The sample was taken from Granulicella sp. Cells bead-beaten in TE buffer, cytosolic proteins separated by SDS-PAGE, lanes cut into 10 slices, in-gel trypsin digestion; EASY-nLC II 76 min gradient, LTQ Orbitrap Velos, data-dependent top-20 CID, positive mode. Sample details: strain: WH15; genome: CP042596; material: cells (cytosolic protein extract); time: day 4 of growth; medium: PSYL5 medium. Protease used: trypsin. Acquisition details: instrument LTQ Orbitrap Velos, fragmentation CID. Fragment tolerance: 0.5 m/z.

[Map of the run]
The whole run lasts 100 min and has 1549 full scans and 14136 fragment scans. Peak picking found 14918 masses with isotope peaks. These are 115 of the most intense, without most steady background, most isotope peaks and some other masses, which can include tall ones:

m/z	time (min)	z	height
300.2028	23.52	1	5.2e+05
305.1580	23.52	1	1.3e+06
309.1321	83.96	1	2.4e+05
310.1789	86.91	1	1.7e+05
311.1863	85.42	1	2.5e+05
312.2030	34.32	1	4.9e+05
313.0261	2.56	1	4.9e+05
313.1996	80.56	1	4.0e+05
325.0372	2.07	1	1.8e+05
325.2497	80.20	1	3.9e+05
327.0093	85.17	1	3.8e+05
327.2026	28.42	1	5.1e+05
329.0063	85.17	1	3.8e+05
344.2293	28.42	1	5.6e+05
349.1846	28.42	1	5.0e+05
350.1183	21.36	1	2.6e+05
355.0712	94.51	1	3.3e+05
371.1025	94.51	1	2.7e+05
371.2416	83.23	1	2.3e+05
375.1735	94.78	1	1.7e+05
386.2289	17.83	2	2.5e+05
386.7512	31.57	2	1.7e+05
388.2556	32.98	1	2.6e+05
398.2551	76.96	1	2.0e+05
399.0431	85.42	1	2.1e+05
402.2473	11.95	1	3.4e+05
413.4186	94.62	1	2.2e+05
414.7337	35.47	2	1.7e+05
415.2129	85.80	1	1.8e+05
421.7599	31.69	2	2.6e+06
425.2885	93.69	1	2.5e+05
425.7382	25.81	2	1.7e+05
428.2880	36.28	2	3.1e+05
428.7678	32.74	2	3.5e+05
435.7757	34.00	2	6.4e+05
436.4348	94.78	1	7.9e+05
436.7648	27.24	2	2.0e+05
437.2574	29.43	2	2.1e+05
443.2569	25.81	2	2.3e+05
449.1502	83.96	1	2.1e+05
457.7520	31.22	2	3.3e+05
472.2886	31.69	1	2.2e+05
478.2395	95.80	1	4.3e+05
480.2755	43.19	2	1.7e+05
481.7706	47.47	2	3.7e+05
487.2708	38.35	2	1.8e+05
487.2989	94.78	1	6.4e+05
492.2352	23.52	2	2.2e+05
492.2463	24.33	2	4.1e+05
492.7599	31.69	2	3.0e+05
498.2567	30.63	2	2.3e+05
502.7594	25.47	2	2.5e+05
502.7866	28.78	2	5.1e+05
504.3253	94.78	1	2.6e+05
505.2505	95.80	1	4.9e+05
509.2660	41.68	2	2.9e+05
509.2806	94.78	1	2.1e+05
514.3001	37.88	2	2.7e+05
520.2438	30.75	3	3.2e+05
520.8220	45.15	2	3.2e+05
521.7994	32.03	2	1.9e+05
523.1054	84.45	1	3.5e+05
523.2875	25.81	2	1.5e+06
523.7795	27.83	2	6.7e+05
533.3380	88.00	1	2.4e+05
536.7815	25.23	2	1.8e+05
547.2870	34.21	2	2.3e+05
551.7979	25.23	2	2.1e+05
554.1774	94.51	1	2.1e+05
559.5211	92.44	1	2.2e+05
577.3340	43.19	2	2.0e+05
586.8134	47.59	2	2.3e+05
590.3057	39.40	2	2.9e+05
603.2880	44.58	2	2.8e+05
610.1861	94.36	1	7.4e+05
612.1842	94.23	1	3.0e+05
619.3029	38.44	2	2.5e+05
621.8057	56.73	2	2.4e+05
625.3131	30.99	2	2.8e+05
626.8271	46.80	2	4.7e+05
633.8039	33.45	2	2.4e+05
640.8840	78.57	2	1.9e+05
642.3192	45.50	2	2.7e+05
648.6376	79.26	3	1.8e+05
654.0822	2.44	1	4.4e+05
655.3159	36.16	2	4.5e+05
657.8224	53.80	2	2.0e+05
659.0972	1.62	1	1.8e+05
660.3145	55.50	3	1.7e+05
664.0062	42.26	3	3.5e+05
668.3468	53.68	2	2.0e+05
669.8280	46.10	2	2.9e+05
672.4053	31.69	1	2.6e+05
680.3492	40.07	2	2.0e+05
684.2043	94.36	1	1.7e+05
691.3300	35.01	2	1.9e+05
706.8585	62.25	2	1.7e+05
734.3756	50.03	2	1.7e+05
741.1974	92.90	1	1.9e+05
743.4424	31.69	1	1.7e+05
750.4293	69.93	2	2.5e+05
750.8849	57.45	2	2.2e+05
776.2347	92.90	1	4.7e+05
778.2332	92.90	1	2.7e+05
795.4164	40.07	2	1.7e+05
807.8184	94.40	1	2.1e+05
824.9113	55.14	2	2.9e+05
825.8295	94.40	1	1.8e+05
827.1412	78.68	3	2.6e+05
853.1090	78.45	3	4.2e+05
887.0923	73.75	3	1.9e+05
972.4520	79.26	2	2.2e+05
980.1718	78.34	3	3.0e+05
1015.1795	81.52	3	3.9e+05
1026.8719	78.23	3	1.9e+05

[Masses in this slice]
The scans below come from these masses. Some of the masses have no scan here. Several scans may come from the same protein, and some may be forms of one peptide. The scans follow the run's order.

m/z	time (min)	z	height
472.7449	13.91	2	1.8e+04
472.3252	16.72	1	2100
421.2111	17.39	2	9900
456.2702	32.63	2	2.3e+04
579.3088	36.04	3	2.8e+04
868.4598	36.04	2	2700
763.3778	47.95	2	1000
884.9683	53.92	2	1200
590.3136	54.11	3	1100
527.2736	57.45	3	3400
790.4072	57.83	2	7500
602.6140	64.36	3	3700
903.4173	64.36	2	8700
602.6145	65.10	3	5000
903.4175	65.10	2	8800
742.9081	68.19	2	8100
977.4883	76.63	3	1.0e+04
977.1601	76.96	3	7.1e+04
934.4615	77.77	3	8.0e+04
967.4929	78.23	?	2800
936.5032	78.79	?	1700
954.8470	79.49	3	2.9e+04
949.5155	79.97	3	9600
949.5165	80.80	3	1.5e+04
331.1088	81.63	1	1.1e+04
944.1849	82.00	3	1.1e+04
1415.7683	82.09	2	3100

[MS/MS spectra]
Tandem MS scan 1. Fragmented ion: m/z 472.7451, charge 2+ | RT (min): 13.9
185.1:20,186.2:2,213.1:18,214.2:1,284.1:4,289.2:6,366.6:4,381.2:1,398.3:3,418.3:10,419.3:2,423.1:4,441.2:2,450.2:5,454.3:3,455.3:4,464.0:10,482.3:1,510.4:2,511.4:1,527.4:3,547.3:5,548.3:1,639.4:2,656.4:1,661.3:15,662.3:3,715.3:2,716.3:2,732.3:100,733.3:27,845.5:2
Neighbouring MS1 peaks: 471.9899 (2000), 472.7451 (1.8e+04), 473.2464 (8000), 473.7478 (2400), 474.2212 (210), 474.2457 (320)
Match: VIANEEGGR (confident)
Protein: Chaperone protein DnaK (dnaK, A0A7W7ZFR0, Granulicella aggregans)
Peak annotations: 289.2 y3, 418.3 y4, 547.3 y5, 661.3 y6, 732.3 y7, 366.6 y7(2+), 213.1 b2, 284.1 b3, 398.3 b4, 527.4 b5, 715.3 y7-NH3, 381.2 b4-NH3, 510.4 b5-NH3, 639.4 b6-NH3, 185.1 a2, 464.0 p-H2O(2+), 419.3 y4 isotope, 511.4 b5-NH3 isotope, 548.3 y5 isotope, 662.3 y6 isotope, 733.3 y7 isotope

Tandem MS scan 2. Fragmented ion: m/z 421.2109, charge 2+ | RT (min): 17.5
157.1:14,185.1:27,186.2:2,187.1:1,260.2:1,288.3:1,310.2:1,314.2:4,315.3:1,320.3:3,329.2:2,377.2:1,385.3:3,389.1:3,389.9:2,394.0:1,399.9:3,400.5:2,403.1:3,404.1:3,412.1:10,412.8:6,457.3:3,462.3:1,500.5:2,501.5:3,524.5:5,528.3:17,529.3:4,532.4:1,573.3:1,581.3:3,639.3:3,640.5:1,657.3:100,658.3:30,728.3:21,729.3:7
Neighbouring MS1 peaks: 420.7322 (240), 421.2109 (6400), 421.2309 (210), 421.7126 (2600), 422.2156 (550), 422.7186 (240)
Match: LAEAM(ox)YK (confident)
Protein: a variant or close relative of Chaperone protein DnaK (dnaK, A0A7W7ZFR0, Granulicella aggregans)
Peak annotations: 310.2 y2, 457.3 y3, 528.3 y4, 657.3 y5, 728.3 y6, 185.1 b2, 314.2 b3, 385.3 b4, 639.3 y5-H2O, 157.1 a2, 412.1 p-H2O(2+), 529.3 y4 isotope, 640.5 y5-H2O isotope, 658.3 y5 isotope, 729.3 y6 isotope

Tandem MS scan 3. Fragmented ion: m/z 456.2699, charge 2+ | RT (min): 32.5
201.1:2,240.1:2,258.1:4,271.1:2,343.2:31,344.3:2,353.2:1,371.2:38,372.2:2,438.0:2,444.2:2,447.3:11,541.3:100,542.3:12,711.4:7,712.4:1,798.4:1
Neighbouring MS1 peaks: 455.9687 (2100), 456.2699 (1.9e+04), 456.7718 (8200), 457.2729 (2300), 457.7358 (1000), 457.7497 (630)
Match: LSGIPTAPR (confident)
Protein: a variant or close relative of Chaperone protein DnaK (dnaK, A0A7W7ZFR0, Granulicella aggregans)
Peak annotations: 343.2 y3, 541.3 y5, 271.1 y5(2+), 711.4 y7, 201.1 b2, 258.1 b3, 371.2 b4, 240.1 b3-H2O, 353.2 b4-H2O, 447.3 p-H2O(2+), 372.2 b4 isotope, 542.3 y5 isotope, 712.4 y7 isotope

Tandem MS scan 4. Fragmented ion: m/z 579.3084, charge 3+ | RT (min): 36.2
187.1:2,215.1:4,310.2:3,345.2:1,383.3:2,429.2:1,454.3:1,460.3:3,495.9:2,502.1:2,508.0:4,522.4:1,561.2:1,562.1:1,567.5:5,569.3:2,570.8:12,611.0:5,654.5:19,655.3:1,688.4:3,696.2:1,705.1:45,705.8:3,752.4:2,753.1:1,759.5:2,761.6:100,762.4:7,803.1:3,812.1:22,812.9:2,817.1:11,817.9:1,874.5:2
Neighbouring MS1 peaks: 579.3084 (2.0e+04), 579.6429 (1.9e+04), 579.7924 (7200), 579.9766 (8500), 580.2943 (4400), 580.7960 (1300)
Match: ITITSSSGLSKEEVER (fairly confident)
Protein: a variant or close relative of Chaperone protein DnaK (dnaK, A0A7W7ZFR0, Granulicella aggregans)
Peak annotations: 567.5 y10(2+), 611.0 y11(2+), 654.5 y12(2+), 705.1 y13(2+), 761.6 y14(2+), 508.0 y14(3+), 812.1 y15(2+), 215.1 b2, 752.4 y14-H2O(2+), 803.1 y15-H2O(2+), 310.2 b3-H2O

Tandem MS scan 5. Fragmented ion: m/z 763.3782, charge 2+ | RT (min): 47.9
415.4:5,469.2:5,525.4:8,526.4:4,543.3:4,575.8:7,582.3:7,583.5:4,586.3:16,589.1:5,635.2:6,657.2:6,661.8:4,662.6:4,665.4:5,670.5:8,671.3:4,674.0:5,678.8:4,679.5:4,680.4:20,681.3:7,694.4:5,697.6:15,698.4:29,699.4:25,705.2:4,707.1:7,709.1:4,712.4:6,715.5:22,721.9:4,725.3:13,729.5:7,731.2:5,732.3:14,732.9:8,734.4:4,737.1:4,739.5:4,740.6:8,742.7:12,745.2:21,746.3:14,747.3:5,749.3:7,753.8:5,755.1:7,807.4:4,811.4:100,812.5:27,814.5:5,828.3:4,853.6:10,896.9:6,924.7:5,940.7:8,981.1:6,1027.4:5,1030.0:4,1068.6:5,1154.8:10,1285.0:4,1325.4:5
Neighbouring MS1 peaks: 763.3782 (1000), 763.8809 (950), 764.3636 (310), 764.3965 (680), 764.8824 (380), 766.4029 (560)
Match: unknown

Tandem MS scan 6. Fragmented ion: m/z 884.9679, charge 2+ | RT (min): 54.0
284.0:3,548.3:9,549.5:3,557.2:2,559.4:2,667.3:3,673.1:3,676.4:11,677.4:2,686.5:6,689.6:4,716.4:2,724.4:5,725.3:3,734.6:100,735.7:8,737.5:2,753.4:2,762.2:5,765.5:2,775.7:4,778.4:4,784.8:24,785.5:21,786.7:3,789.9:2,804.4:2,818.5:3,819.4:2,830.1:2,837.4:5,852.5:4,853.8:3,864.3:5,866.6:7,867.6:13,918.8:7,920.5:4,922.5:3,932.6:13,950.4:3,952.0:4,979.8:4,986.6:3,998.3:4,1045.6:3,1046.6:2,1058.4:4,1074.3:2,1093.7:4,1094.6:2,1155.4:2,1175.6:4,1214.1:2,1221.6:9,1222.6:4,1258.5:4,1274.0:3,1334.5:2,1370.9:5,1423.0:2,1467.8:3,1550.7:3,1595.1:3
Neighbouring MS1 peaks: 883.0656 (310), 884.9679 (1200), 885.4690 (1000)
Match: AETPPDLIQQQPYIR (confident)
Protein: DNA polymerase I (polA, A0A7W7ZB98, Granulicella aggregans)
Peak annotations: 548.3 y4, 676.4 y5, 804.4 y6, 932.6 y7, 1045.6 y8, 1370.9 y11, 1467.8 y12, 734.6 y12(2+), 784.8 y13(2+), 724.4 b7, 837.4 b8, 1093.7 b10, 1221.6 b11, 284.0 b3-H2O, 549.5 y4 isotope, 677.4 y5 isotope, 725.3 b7 isotope, 1046.6 y8 isotope, 1094.6 b10 isotope, 1222.6 b11 isotope

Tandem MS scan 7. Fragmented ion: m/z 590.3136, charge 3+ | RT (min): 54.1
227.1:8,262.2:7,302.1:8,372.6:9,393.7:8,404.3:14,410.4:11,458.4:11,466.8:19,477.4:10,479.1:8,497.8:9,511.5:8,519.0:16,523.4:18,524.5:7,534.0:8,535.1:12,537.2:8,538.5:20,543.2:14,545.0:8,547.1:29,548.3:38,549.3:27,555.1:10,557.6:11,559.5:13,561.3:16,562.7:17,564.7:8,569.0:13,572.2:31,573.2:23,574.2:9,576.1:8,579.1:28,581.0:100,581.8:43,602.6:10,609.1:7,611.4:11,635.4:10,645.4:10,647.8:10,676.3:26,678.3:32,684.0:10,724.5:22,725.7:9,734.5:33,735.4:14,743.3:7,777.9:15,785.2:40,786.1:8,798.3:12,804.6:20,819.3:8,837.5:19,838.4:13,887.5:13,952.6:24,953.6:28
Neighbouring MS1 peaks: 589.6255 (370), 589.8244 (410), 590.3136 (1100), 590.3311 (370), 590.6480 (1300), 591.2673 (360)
The same neutral mass as scan 6, in a different charge state and at about the same time. Shared peaks include that scan's b7, b8, y4, y5, y6, y12(2+) and y13(2+).
Match: AETPPDLIQQQPYIR (confident)
Protein: DNA polymerase I (polA, A0A7W7ZB98, Granulicella aggregans)
Peak annotations: 548.3 y4, 676.3 y5, 804.6 y6, 466.8 y7(2+), 523.4 y8(2+), 734.5 y12(2+), 785.2 y13(2+), 302.1 b3, 724.5 b7, 837.5 b8, 798.3 b14(2+), 611.4 b6 or b11(2+), 725.7 b7 isotope, 838.4 b8 isotope

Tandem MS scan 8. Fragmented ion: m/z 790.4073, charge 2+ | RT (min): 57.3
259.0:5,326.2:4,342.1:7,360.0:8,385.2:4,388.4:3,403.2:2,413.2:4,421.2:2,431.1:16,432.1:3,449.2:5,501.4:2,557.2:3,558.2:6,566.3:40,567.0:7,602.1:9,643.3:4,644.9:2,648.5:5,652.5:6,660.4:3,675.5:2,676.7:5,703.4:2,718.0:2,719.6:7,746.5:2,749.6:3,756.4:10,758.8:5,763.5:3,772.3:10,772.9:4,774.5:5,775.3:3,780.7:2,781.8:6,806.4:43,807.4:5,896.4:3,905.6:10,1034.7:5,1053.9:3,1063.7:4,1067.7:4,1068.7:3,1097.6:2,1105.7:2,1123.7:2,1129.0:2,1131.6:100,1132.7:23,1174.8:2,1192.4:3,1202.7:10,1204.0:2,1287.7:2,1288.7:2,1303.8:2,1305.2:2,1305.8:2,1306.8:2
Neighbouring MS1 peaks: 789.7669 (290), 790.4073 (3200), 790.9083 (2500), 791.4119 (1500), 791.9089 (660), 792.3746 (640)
Match: EFTAPEVSAM(ox)ILQK (confident)
Protein: Chaperone protein DnaK (dnaK, A0A7W7ZFR0, Granulicella aggregans)
Peak annotations: 388.4 y3, 501.4 y4, 648.5 y5, 719.6 y6, 806.4 y7, 905.6 y8, 1034.7 y9, 1131.6 y10, 566.3 y10(2+), 1202.7 y11, 602.1 y11(2+), 1303.8 y12, 652.5 y12(2+), 449.2 b4, 675.5 b6, 774.5 b7, 1305.8 b12, 360.0 b3-H2O, 431.1 b4-H2O, 756.4 b7-H2O, 1174.8 b11-H2O, 1287.7 b12-H2O, 421.2 a4, 746.5 a7, 432.1 b4-H2O isotope, 807.4 y7 isotope, 1132.7 y10 isotope, 1306.8 b12 isotope

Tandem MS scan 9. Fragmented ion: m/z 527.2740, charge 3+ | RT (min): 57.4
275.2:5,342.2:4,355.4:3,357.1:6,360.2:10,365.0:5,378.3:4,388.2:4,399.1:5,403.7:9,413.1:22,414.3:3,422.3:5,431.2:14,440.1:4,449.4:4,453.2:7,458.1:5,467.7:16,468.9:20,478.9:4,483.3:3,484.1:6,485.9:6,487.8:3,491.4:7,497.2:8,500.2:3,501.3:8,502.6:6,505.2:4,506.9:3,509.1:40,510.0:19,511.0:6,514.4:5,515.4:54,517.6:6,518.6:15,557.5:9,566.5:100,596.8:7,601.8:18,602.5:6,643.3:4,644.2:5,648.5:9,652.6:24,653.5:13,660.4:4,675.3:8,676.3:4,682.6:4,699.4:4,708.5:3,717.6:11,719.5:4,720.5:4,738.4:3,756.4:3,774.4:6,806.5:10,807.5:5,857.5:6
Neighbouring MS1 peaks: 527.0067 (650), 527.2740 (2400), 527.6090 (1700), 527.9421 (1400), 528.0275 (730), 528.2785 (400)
The same neutral mass as scan 8, at another charge and at about the same time. The peaks in common include scan 8's b7, y4, y5, y6, y7, y10(2+), y11(2+) and y12(2+).
Match: EFTAPEVSAM(ox)ILQK (confident)
Protein: Chaperone protein DnaK (dnaK, A0A7W7ZFR0, Granulicella aggregans)
Peak annotations: 275.2 y2, 501.3 y4, 648.5 y5, 719.5 y6, 806.5 y7, 403.7 y7(2+), 566.5 y10(2+), 601.8 y11(2+), 652.6 y12(2+), 378.3 b3, 675.3 b6, 774.4 b7, 509.1 y9-H2O(2+), 557.5 y10-H2O(2+), 360.2 b3-H2O or y6(2+), 431.2 b8(2+) or b4-H2O, 676.3 b6 isotope, 807.5 y7 isotope

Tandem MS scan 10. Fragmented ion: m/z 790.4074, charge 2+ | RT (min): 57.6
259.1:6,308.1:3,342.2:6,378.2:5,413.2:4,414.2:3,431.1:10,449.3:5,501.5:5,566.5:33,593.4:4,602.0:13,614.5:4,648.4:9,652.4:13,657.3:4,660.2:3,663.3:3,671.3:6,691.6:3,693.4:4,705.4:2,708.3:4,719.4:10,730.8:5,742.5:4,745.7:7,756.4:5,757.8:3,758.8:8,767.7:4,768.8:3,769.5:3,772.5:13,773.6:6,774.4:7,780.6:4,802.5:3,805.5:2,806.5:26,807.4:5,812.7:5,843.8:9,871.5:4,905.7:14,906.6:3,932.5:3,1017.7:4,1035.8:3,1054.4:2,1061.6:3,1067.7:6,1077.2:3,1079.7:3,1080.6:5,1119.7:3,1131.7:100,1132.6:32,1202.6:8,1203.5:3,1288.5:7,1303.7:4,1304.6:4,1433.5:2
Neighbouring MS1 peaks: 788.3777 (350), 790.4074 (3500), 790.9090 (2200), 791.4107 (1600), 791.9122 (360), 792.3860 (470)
The same neutral mass as scan 9, at another charge and at about the same time. The peaks in common include that scan's b7, y4, y5, y6, y7, y10(2+), y11(2+) and y12(2+).
Match: EFTAPEVSAM(ox)ILQK (confident)
Protein: Chaperone protein DnaK (dnaK, A0A7W7ZFR0, Granulicella aggregans)
Peak annotations: 501.5 y4, 648.4 y5, 719.4 y6, 806.5 y7, 905.7 y8, 1131.7 y10, 566.5 y10(2+), 1202.6 y11, 602.0 y11(2+), 1303.7 y12, 652.4 y12(2+), 378.2 b3, 449.3 b4, 774.4 b7, 932.5 b9, 1017.7 y9-NH3, 259.1 b2-H2O, 431.1 b4-H2O, 657.3 b6-H2O, 756.4 b7-H2O, 1061.6 b10-H2O, 807.4 y7 isotope, 906.6 y8 isotope, 1132.6 y10 isotope, 1203.5 y11 isotope, 1304.6 y12 isotope

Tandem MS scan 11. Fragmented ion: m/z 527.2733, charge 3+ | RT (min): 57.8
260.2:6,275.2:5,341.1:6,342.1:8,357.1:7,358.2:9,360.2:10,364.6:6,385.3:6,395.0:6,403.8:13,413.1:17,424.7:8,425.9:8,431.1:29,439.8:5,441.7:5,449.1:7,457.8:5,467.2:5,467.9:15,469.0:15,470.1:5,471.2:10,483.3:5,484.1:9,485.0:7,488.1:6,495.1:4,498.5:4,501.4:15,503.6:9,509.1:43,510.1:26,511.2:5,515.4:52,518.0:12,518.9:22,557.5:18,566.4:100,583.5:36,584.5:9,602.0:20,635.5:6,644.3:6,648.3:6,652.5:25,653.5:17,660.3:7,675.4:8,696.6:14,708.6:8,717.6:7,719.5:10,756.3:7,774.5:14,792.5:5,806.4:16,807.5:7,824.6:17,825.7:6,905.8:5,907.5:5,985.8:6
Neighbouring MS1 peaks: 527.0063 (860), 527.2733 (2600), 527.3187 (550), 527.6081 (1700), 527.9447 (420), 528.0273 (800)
Same neutral mass as scan 8, at another charge. Shared peaks include that scan's b7, y4, y5, y6, y7, y10(2+), y11(2+) and y12(2+).
Match: EFTAPEVSAM(ox)ILQK (confident)
Protein: Chaperone protein DnaK (dnaK, A0A7W7ZFR0, Granulicella aggregans)
Peak annotations: 275.2 y2, 501.4 y4, 648.3 y5, 719.5 y6, 806.4 y7, 403.8 y7(2+), 518.0 y9(2+), 566.4 y10(2+), 602.0 y11(2+), 652.5 y12(2+), 449.1 b4, 675.4 b6, 774.5 b7, 509.1 y9-H2O(2+), 557.5 y10-H2O(2+), 360.2 b3-H2O or y6(2+), 431.1 b8(2+) or b4-H2O, 807.5 y7 isotope

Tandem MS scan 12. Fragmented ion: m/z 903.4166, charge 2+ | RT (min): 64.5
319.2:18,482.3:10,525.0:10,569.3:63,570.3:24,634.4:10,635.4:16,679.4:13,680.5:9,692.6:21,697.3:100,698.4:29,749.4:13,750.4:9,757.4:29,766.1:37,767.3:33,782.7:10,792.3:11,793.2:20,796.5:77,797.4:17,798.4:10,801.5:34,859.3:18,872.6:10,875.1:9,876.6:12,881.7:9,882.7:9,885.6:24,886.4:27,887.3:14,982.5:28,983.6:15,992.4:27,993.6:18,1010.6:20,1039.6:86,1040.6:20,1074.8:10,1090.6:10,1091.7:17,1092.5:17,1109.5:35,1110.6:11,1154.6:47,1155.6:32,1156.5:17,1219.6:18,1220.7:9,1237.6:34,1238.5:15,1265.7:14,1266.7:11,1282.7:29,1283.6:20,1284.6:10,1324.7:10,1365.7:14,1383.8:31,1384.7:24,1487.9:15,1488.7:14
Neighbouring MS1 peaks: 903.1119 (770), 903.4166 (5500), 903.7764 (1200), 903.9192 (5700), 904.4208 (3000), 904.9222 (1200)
Match: GFAFTENGWVQSYGSR (confident)
Protein: 5-methyltetrahydropteroyltriglutamate--homocysteine methyltransferase (metE, A0A7W7ZCC6, Granulicella aggregans)
Peak annotations: 319.2 y3, 482.3 y4, 569.3 y5, 697.3 y6, 796.5 y7, 982.5 y8, 1039.6 y9, 1282.7 y11, 1383.8 y12, 692.6 y12(2+), 766.1 y13(2+), 801.5 y14(2+), 875.1 y15(2+), 1010.6 b9, 1109.5 b10, 1237.6 b11, 1324.7 b12, 679.4 y6-H2O, 1265.7 y11-NH3, 1365.7 y12-H2O, 635.4 b6-H2O, 749.4 b7-H2O, 992.4 b9-H2O, 1092.5 b10-NH3, 1219.6 b11-H2O, 570.3 y5 isotope, 698.4 y6 isotope, 797.4 y7 isotope, 983.6 y8 isotope, 1040.6 y9 isotope, 1110.6 b10 isotope, 1220.7 b11-H2O isotope, 1238.5 b11 isotope, 1266.7 y11-NH3 isotope, 1283.6 y11 isotope, 1384.7 y12 isotope

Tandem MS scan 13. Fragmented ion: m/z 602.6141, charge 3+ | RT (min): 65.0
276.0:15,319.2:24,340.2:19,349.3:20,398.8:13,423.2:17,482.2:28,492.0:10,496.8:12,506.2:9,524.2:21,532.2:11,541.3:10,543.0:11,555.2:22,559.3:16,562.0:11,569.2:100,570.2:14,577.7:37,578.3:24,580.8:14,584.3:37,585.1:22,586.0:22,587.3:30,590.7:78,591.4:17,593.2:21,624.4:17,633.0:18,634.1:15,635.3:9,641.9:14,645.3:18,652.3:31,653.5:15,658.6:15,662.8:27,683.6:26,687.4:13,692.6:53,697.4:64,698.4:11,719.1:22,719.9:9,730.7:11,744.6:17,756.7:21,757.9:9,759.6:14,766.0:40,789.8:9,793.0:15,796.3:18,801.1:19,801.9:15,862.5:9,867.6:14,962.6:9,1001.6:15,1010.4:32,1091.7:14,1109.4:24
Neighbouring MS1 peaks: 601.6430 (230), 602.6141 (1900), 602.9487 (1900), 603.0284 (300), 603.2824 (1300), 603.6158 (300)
The same neutral mass as scan 12, in a different charge state and at about the same time. Recurring here: that scan's b10, y3, y4, y5, y6, y7, y12(2+) and y13(2+).
Match: GFAFTENGWVQSYGSR (confident)
Protein: 5-methyltetrahydropteroyltriglutamate--homocysteine methyltransferase (metE, A0A7W7ZCC6, Granulicella aggregans)
Peak annotations: 319.2 y3, 482.2 y4, 569.2 y5, 697.4 y6, 349.3 y6(2+), 796.3 y7, 398.8 y7(2+), 492.0 y8(2+), 577.7 y10(2+), 641.9 y11(2+), 692.6 y12(2+), 766.0 y13(2+), 276.0 b3, 423.2 b4, 524.2 b5, 1010.4 b9, 1109.4 b10, 555.2 b10(2+), 662.8 b12(2+), 744.6 b13(2+), 506.2 b5-H2O or b9(2+), 570.2 y5 isotope, 698.4 y6 isotope

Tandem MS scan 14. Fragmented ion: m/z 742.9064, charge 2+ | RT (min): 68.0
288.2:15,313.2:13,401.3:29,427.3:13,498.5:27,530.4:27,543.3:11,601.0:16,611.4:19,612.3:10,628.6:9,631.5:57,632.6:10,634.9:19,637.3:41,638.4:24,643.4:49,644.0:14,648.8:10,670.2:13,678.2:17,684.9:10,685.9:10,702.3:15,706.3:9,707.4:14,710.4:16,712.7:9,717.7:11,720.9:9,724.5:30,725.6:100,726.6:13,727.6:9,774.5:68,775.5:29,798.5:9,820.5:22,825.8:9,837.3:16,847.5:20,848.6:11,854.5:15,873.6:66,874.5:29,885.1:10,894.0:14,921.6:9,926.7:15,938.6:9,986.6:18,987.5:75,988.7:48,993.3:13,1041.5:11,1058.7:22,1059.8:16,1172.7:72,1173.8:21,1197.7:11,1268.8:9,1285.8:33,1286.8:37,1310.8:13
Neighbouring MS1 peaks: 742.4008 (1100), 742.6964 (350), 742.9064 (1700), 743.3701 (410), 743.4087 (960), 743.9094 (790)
Match: IGLDVLVHGEFER picked at isotope +1 (fairly confident)
Protein: 5-methyltetrahydropteroyltriglutamate--homocysteine methyltransferase (metE, A0A7W7ZCC6, Granulicella aggregans)
Peak annotations: 637.3 y5, 774.5 y6, 873.6 y7, 986.6 y8, 543.3 y9(2+), 601.0 y10(2+), 685.9 y12(2+), 498.5 b5, 611.4 b6, 710.4 b7, 847.5 b8, 612.3 b6 isotope, 775.5 y6 isotope, 848.6 b8 isotope, 874.5 y7 isotope

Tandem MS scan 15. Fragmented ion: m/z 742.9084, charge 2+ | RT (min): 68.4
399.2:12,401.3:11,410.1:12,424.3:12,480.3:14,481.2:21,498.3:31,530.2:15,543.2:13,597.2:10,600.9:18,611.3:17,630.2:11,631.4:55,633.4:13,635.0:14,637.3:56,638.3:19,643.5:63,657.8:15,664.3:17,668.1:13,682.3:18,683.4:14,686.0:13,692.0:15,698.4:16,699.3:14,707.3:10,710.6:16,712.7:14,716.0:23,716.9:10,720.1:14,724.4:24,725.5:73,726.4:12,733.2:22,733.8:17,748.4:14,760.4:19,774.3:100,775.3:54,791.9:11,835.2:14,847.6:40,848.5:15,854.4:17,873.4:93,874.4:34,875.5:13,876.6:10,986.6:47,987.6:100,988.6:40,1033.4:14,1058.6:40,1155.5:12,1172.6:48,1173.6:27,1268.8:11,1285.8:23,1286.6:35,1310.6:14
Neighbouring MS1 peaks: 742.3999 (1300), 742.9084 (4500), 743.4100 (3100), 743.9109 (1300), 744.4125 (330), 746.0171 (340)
Match: IGLDVLVHGEFER picked at isotope +1 (fairly confident)
Protein: 5-methyltetrahydropteroyltriglutamate--homocysteine methyltransferase (metE, A0A7W7ZCC6, Granulicella aggregans)
Peak annotations: 637.3 y5, 774.3 y6, 873.4 y7, 986.6 y8, 600.9 y10(2+), 686.0 y12(2+), 399.2 b4, 498.3 b5, 611.3 b6, 847.6 b8, 480.3 b5-H2O, 638.3 y5 isotope, 775.3 y6 isotope, 848.5 b8 isotope, 874.4 y7 isotope

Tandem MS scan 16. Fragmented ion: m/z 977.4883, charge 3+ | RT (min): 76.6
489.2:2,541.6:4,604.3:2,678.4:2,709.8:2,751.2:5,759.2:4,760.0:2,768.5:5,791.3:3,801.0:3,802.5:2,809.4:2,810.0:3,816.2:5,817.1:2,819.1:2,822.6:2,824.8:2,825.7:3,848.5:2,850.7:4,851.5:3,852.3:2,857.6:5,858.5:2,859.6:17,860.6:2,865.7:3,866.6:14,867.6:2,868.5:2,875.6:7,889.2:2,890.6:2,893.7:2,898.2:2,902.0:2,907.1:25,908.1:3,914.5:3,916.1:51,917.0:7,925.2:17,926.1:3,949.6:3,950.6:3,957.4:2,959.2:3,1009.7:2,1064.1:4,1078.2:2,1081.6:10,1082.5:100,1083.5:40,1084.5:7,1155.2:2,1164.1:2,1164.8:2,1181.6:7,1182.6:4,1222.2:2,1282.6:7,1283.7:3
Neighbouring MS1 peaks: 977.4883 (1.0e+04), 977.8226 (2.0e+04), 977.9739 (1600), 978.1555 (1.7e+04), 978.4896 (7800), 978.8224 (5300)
Match: KAAEDYLGTSVTEAVITVPAYFN(deam)DAQR (fairly confident); KAAEDYLGTSVTEAVITVPAYFNDAQ(deam)R (doubtful)
Same sequence; the site is what is uncertain.
Protein: a variant or close relative of Chaperone protein DnaK (dnaK, A0A7W7ZFR0, Granulicella aggregans)
Peak annotations for the first candidate: 604.3 y5, 751.2 y6, 914.5 y7, 1082.5 y9, 1181.6 y10, 1282.6 y11, 791.3 b7, 848.5 b8, 949.6 b9, 768.5 b15(2+), 875.6 b17(2+), 925.2 b18(2+), 866.6 b17-H2O(2+), 916.1 b18-H2O(2+), 1081.6 b21-H2O(2+), 1083.5 y9 isotope, 1182.6 y10 isotope, 1283.7 y11 isotope

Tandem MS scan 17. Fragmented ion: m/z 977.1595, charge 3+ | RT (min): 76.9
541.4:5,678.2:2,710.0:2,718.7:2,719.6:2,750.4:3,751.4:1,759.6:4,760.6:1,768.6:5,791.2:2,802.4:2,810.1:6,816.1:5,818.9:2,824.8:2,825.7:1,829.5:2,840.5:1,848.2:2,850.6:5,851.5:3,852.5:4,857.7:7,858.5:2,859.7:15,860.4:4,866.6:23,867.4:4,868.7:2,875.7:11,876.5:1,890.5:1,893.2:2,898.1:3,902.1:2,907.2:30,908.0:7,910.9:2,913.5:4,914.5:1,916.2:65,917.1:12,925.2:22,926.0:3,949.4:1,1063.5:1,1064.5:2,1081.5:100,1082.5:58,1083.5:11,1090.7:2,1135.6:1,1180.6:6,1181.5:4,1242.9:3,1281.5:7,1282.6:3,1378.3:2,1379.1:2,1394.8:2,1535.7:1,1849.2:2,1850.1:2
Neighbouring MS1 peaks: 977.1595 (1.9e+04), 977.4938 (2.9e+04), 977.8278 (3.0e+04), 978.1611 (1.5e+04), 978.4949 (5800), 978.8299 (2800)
Against scan 16, this peptide measures about 0.99 Da lighter. The peaks in common include scan 16's b15(2+), b17(2+) and b18(2+).
Match: KAAEDYLGTSVTEAVITVPAYFNDAQR (confident)
Protein: a variant or close relative of Chaperone protein DnaK (dnaK, A0A7W7ZFR0, Granulicella aggregans)
Peak annotations: 750.4 y6, 913.5 y7, 1081.5 y9, 541.4 y9(2+), 1180.6 y10, 1281.5 y11, 898.1 y16(2+), 768.6 b15(2+), 824.8 b16(2+), 875.7 b17(2+), 925.2 b18(2+), 816.1 b16-H2O(2+), 866.6 b17-H2O(2+), 916.2 b18-H2O(2+), 751.4 y6 isotope, 914.5 y7 isotope, 1082.5 y9 isotope, 1181.5 y10 isotope, 1282.6 y11 isotope

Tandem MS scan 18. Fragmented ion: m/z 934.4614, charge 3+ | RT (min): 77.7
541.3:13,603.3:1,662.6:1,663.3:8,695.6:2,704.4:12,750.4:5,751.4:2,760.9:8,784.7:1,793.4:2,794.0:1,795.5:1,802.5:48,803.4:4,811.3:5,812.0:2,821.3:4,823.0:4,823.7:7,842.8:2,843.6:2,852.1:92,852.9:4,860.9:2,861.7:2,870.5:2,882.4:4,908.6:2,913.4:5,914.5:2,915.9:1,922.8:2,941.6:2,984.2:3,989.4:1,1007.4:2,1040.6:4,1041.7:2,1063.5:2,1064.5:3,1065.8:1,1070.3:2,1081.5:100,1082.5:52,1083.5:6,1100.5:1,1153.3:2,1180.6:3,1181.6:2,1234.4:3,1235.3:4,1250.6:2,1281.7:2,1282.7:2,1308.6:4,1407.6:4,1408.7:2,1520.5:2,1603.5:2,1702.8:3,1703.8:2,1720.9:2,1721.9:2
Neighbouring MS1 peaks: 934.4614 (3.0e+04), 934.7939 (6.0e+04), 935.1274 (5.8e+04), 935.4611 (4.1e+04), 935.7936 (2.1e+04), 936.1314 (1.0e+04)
Compared with scan 17, the neutral mass is about 128.09 Da lighter. Shared peaks include scan 17's y6, y7, y9, y9(2+), y10 and y11. Moved by the same mass, divided by the ion's charge: scan 17's b15(2+) to 704.4 (b14(2+) here), b16(2+) to 760.9 (b15(2+) here), b18(2+) to 860.9 (b17(2+) here).
Match: AAEDYLGTSVTEAVITVPAYFNDAQR (confident)
Protein: a variant or close relative of Chaperone protein DnaK (dnaK, A0A7W7ZFR0, Granulicella aggregans)
Peak annotations: 603.3 y5, 750.4 y6, 913.4 y7, 1081.5 y9, 541.3 y9(2+), 1180.6 y10, 1281.7 y11, 1070.3 y20(2+), 663.3 b6, 821.3 b8, 1007.4 b10, 1308.6 b13, 1407.6 b14, 704.4 b14(2+), 760.9 b15(2+), 1720.9 b17, 860.9 b17(2+), 1063.5 y9-H2O, 1064.5 y9-NH3, 802.5 b16-H2O(2+), 1702.8 b17-H2O, 852.1 b17-H2O(2+), 793.4 a8, 751.4 y6 isotope, 914.5 y7 isotope, 1082.5 y9 isotope, 1181.6 y10 isotope, 1282.7 y11 isotope, 1408.7 b14 isotope, 1703.8 b17-H2O isotope, 1721.9 b17 isotope

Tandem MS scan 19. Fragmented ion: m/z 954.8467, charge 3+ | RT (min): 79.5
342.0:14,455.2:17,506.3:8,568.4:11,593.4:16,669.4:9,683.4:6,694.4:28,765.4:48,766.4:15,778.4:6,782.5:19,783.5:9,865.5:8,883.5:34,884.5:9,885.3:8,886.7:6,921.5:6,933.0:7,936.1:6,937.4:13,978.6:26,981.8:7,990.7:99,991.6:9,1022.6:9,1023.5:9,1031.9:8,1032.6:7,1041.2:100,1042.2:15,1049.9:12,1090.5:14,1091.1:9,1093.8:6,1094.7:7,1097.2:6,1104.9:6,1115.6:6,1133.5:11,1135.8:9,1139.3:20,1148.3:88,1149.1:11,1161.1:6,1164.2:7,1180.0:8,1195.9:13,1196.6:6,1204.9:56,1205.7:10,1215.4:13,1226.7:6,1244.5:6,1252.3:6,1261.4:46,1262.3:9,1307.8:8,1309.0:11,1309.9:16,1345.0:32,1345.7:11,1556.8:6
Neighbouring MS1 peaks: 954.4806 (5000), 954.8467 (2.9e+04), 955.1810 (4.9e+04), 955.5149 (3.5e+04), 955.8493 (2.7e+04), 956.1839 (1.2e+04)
Match: DLLLLDVTPLTLSIETM(ox)GGVATGM(ox)ITR (confident)
Protein: a variant or close relative of Chaperone protein DnaK (dnaK, A0A7W7ZFR0, Granulicella aggregans)
Peak annotations: 593.4 y5, 694.4 y6, 765.4 y7, 921.5 y9, 978.6 y10, 1226.7 y12, 778.4 y15(2+), 990.7 y19(2+), 1041.2 y20(2+), 1090.5 y21(2+), 1148.3 y22(2+), 1204.9 y23(2+), 1261.4 y24(2+), 455.2 b4, 568.4 b5, 683.4 b6, 782.5 b7, 883.5 b8, 1093.8 b10, 1307.8 b12, 1049.9 b20(2+), 1135.8 b22(2+), 1164.2 b23(2+), 1345.0 b26(2+), 669.4 y13-H2O(2+), 933.0 y18-H2O(2+), 1139.3 y22-H2O(2+), 1252.3 y24-H2O(2+), 865.5 b8-H2O, 766.4 y7 isotope, 783.5 b7 isotope, 884.5 b8 isotope

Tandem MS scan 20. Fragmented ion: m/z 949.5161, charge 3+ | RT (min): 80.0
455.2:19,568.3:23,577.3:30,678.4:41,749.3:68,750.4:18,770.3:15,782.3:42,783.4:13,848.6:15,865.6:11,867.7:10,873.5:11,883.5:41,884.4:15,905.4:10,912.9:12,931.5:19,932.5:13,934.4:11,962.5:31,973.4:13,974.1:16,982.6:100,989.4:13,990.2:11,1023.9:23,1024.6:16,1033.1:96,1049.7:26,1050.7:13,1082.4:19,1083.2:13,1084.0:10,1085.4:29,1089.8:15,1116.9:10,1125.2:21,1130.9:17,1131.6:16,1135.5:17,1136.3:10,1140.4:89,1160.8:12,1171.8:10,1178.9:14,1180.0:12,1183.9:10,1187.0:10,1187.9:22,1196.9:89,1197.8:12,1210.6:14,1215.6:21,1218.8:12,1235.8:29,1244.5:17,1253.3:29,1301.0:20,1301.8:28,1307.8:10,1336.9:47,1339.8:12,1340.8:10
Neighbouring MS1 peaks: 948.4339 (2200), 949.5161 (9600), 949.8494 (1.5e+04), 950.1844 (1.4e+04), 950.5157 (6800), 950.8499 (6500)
Relative to scan 19, this peptide measures about 15.99 Da lighter. The peaks in common include that scan's b4, b5, b7, b8, b12 and b20(2+). Shifted by that mass, divided by the ion's charge: that scan's b26(2+) to 1336.9, y5 to 577.3, y6 to 678.4, y7 to 749.3, y9 to 905.4.
Match: DLLLLDVTPLTLSIETM(ox)GGVATGMITR (confident)
Protein: a variant or close relative of Chaperone protein DnaK (dnaK, A0A7W7ZFR0, Granulicella aggregans)
Peak annotations: 577.3 y5, 678.4 y6, 749.3 y7, 848.6 y8, 905.4 y9, 962.5 y10, 1210.6 y12, 770.3 y15(2+), 982.6 y19(2+), 1033.1 y20(2+), 1140.4 y22(2+), 1196.9 y23(2+), 1253.3 y24(2+), 455.2 b4, 568.3 b5, 782.3 b7, 883.5 b8, 1307.8 b12, 1049.7 b20(2+), 1336.9 b26(2+), 750.4 y7 isotope, 783.4 b7 isotope, 884.4 b8 isotope

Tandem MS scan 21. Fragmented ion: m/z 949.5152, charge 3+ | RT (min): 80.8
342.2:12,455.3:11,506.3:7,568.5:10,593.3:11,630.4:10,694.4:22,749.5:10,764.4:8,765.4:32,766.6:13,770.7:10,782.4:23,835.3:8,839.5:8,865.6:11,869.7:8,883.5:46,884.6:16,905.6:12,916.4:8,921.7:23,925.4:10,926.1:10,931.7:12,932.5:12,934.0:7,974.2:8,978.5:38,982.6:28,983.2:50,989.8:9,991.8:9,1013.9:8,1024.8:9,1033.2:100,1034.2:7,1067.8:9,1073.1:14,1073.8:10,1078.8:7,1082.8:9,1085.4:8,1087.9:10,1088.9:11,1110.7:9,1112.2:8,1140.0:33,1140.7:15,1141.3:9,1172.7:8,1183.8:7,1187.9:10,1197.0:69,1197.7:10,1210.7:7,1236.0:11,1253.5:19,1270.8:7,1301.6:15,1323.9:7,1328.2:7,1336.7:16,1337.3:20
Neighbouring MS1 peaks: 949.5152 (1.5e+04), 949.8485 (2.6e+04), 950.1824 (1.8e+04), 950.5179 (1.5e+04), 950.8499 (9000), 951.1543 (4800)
Same precursor as scan 20. A modification may sit on another residue here, which would move the fragments between the two sites. The peaks in common include that scan's b26(2+), y12, y15(2+), y19(2+), y20(2+), y22(2+), y23(2+) and y24(2+).
Match: DLLLLDVTPLTLSIETMGGVATGM(ox)ITR (confident)
Protein: a variant or close relative of Chaperone protein DnaK (dnaK, A0A7W7ZFR0, Granulicella aggregans)
Peak annotations: 593.3 y5, 694.4 y6, 765.4 y7, 978.5 y10, 1210.7 y12, 770.7 y15(2+), 934.0 y18(2+), 982.6 y19(2+), 1033.2 y20(2+), 1082.8 y21(2+), 1140.0 y22(2+), 1197.0 y23(2+), 1253.5 y24(2+), 342.2 b3, 455.3 b4, 568.5 b5, 782.4 b7, 883.5 b8, 869.7 b16(2+), 1336.7 b26(2+), 1073.8 y21-H2O(2+), 764.4 b7-H2O, 766.6 y7 isotope, 884.6 b8 isotope

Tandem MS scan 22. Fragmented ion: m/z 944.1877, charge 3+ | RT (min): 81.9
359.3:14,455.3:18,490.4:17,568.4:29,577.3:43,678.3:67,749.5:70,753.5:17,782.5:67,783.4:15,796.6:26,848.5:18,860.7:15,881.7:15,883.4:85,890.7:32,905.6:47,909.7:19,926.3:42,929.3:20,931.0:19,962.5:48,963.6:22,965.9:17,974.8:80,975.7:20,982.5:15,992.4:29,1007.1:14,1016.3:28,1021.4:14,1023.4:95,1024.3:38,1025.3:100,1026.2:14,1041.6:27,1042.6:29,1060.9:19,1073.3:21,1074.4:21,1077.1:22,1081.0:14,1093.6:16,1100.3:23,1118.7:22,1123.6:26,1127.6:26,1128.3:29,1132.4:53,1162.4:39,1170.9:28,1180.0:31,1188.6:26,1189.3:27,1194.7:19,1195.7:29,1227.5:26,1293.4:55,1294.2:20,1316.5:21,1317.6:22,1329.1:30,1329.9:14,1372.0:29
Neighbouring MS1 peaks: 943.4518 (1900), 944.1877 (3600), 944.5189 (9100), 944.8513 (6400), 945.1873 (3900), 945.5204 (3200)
Against scan 21, the neutral mass is about 15.98 Da lighter. Recurring here: that scan's b4, b5, b7 and b8. Moved by the same mass, divided by the ion's charge: that scan's b26(2+) to 1329.1, y5 to 577.3, y6 to 678.3, y7 to 749.5, y10 to 962.5.
Match: DLLLLDVTPLTLSIETMGGVATGMITR (confident)
Protein: a variant or close relative of Chaperone protein DnaK (dnaK, A0A7W7ZFR0, Granulicella aggregans)
Peak annotations: 577.3 y5, 678.3 y6, 749.5 y7, 848.5 y8, 905.6 y9, 962.5 y10, 1093.6 y11, 974.8 y19(2+), 1025.3 y20(2+), 1132.4 y22(2+), 1188.6 y23(2+), 455.3 b4, 568.4 b5, 782.5 b7, 883.4 b8, 1041.6 b20(2+), 1077.1 b21(2+), 1127.6 b22(2+), 1329.1 b26(2+), 753.5 y15-H2O(2+), 1118.7 b22-H2O(2+), 860.7 b16-H2O(2+) or y17-H2O(2+), 926.3 y18(2+) or b17-H2O(2+), 1194.7 b11 or y12, 783.4 b7 isotope

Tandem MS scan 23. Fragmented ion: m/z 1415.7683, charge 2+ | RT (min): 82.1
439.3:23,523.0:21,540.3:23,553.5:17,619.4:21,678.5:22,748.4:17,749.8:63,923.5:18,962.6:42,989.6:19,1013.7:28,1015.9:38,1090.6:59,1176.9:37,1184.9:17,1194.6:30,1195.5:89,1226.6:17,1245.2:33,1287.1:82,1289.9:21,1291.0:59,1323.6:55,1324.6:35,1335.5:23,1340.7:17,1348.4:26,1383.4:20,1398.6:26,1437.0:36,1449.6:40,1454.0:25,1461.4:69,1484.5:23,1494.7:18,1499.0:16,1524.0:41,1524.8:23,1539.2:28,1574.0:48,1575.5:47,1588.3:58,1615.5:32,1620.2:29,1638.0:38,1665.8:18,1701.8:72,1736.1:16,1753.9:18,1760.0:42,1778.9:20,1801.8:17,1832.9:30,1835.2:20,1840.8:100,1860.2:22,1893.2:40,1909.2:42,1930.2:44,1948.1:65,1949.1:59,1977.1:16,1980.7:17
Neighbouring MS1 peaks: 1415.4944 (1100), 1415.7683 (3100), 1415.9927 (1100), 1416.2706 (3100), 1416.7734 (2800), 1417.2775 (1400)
Same neutral mass as scan 22, at another charge and at about the same time. Shared peaks include scan 22's y6, y7 and y10.
Match: DLLLLDVTPLTLSIETMGGVATGMITR (fairly confident)
Protein: a variant or close relative of Chaperone protein DnaK (dnaK, A0A7W7ZFR0, Granulicella aggregans)
Peak annotations: 678.5 y6, 749.8 y7, 962.6 y10, 1194.6 y12, 1323.6 y13, 1437.0 y14, 1524.0 y15, 1948.1 y19, 1245.2 y24(2+), 1176.9 b11-H2O, 1289.9 b12-H2O, 540.3 a5, 1324.6 y13 isotope, 1524.8 y15 isotope, 1949.1 y19 isotope

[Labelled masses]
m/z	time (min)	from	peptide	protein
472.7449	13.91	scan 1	VIANEEGGR	dnaK
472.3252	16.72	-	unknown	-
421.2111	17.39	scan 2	LAEAM(ox)YK	a variant or close relative of dnaK
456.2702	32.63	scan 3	LSGIPTAPR	a variant or close relative of dnaK
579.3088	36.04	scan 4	ITITSSSGLSKEEVER	a variant or close relative of dnaK
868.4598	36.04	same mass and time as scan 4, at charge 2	ITITSSSGLSKEEVER	a variant or close relative of dnaK
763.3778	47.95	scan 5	unknown	-
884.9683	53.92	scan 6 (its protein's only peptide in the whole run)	AETPPDLIQQQPYIR	polA (rests on one peptide)
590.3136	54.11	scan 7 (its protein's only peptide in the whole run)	AETPPDLIQQQPYIR	polA (rests on one peptide)
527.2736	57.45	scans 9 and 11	EFTAPEVSAM(ox)ILQK	dnaK
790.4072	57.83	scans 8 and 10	EFTAPEVSAM(ox)ILQK	dnaK
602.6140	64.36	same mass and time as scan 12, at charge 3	GFAFTENGWVQSYGSR	metE
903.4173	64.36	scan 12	GFAFTENGWVQSYGSR	metE
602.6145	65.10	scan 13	GFAFTENGWVQSYGSR	metE
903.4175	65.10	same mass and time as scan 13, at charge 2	GFAFTENGWVQSYGSR	metE
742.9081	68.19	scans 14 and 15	IGLDVLVHGEFER picked at isotope +1	metE
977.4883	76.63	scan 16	KAAEDYLGTSVTEAVITVPAYFN(deam)DAQR (site uncertain)	a variant or close relative of dnaK
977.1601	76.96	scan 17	KAAEDYLGTSVTEAVITVPAYFNDAQR	a variant or close relative of dnaK
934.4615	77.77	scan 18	AAEDYLGTSVTEAVITVPAYFNDAQR	a variant or close relative of dnaK
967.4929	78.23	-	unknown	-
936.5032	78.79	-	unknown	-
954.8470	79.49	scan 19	DLLLLDVTPLTLSIETM(ox)GGVATGM(ox)ITR	a variant or close relative of dnaK
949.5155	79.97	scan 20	DLLLLDVTPLTLSIETM(ox)GGVATGMITR	a variant or close relative of dnaK
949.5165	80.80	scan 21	DLLLLDVTPLTLSIETMGGVATGM(ox)ITR	a variant or close relative of dnaK
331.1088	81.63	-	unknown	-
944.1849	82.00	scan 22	DLLLLDVTPLTLSIETMGGVATGMITR	a variant or close relative of dnaK
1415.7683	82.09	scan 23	DLLLLDVTPLTLSIETMGGVATGMITR	a variant or close relative of dnaK

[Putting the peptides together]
- Scans 1, 2, 3, 4, 8, 9, 10, 11, 16, 17, 18, 19, 20, 21, 22 and 23: 8 peptides of Chaperone protein DnaK (dnaK, A0A7W7ZFR0, Granulicella aggregans) or of its close relatives.
- Scans 12, 13, 14 and 15: 2 peptides of 5-methyltetrahydropteroyltriglutamate--homocysteine methyltransferase (metE, A0A7W7ZCC6, Granulicella aggregans). These scans cover residues 472-484 and 497-512 of its 751 residues.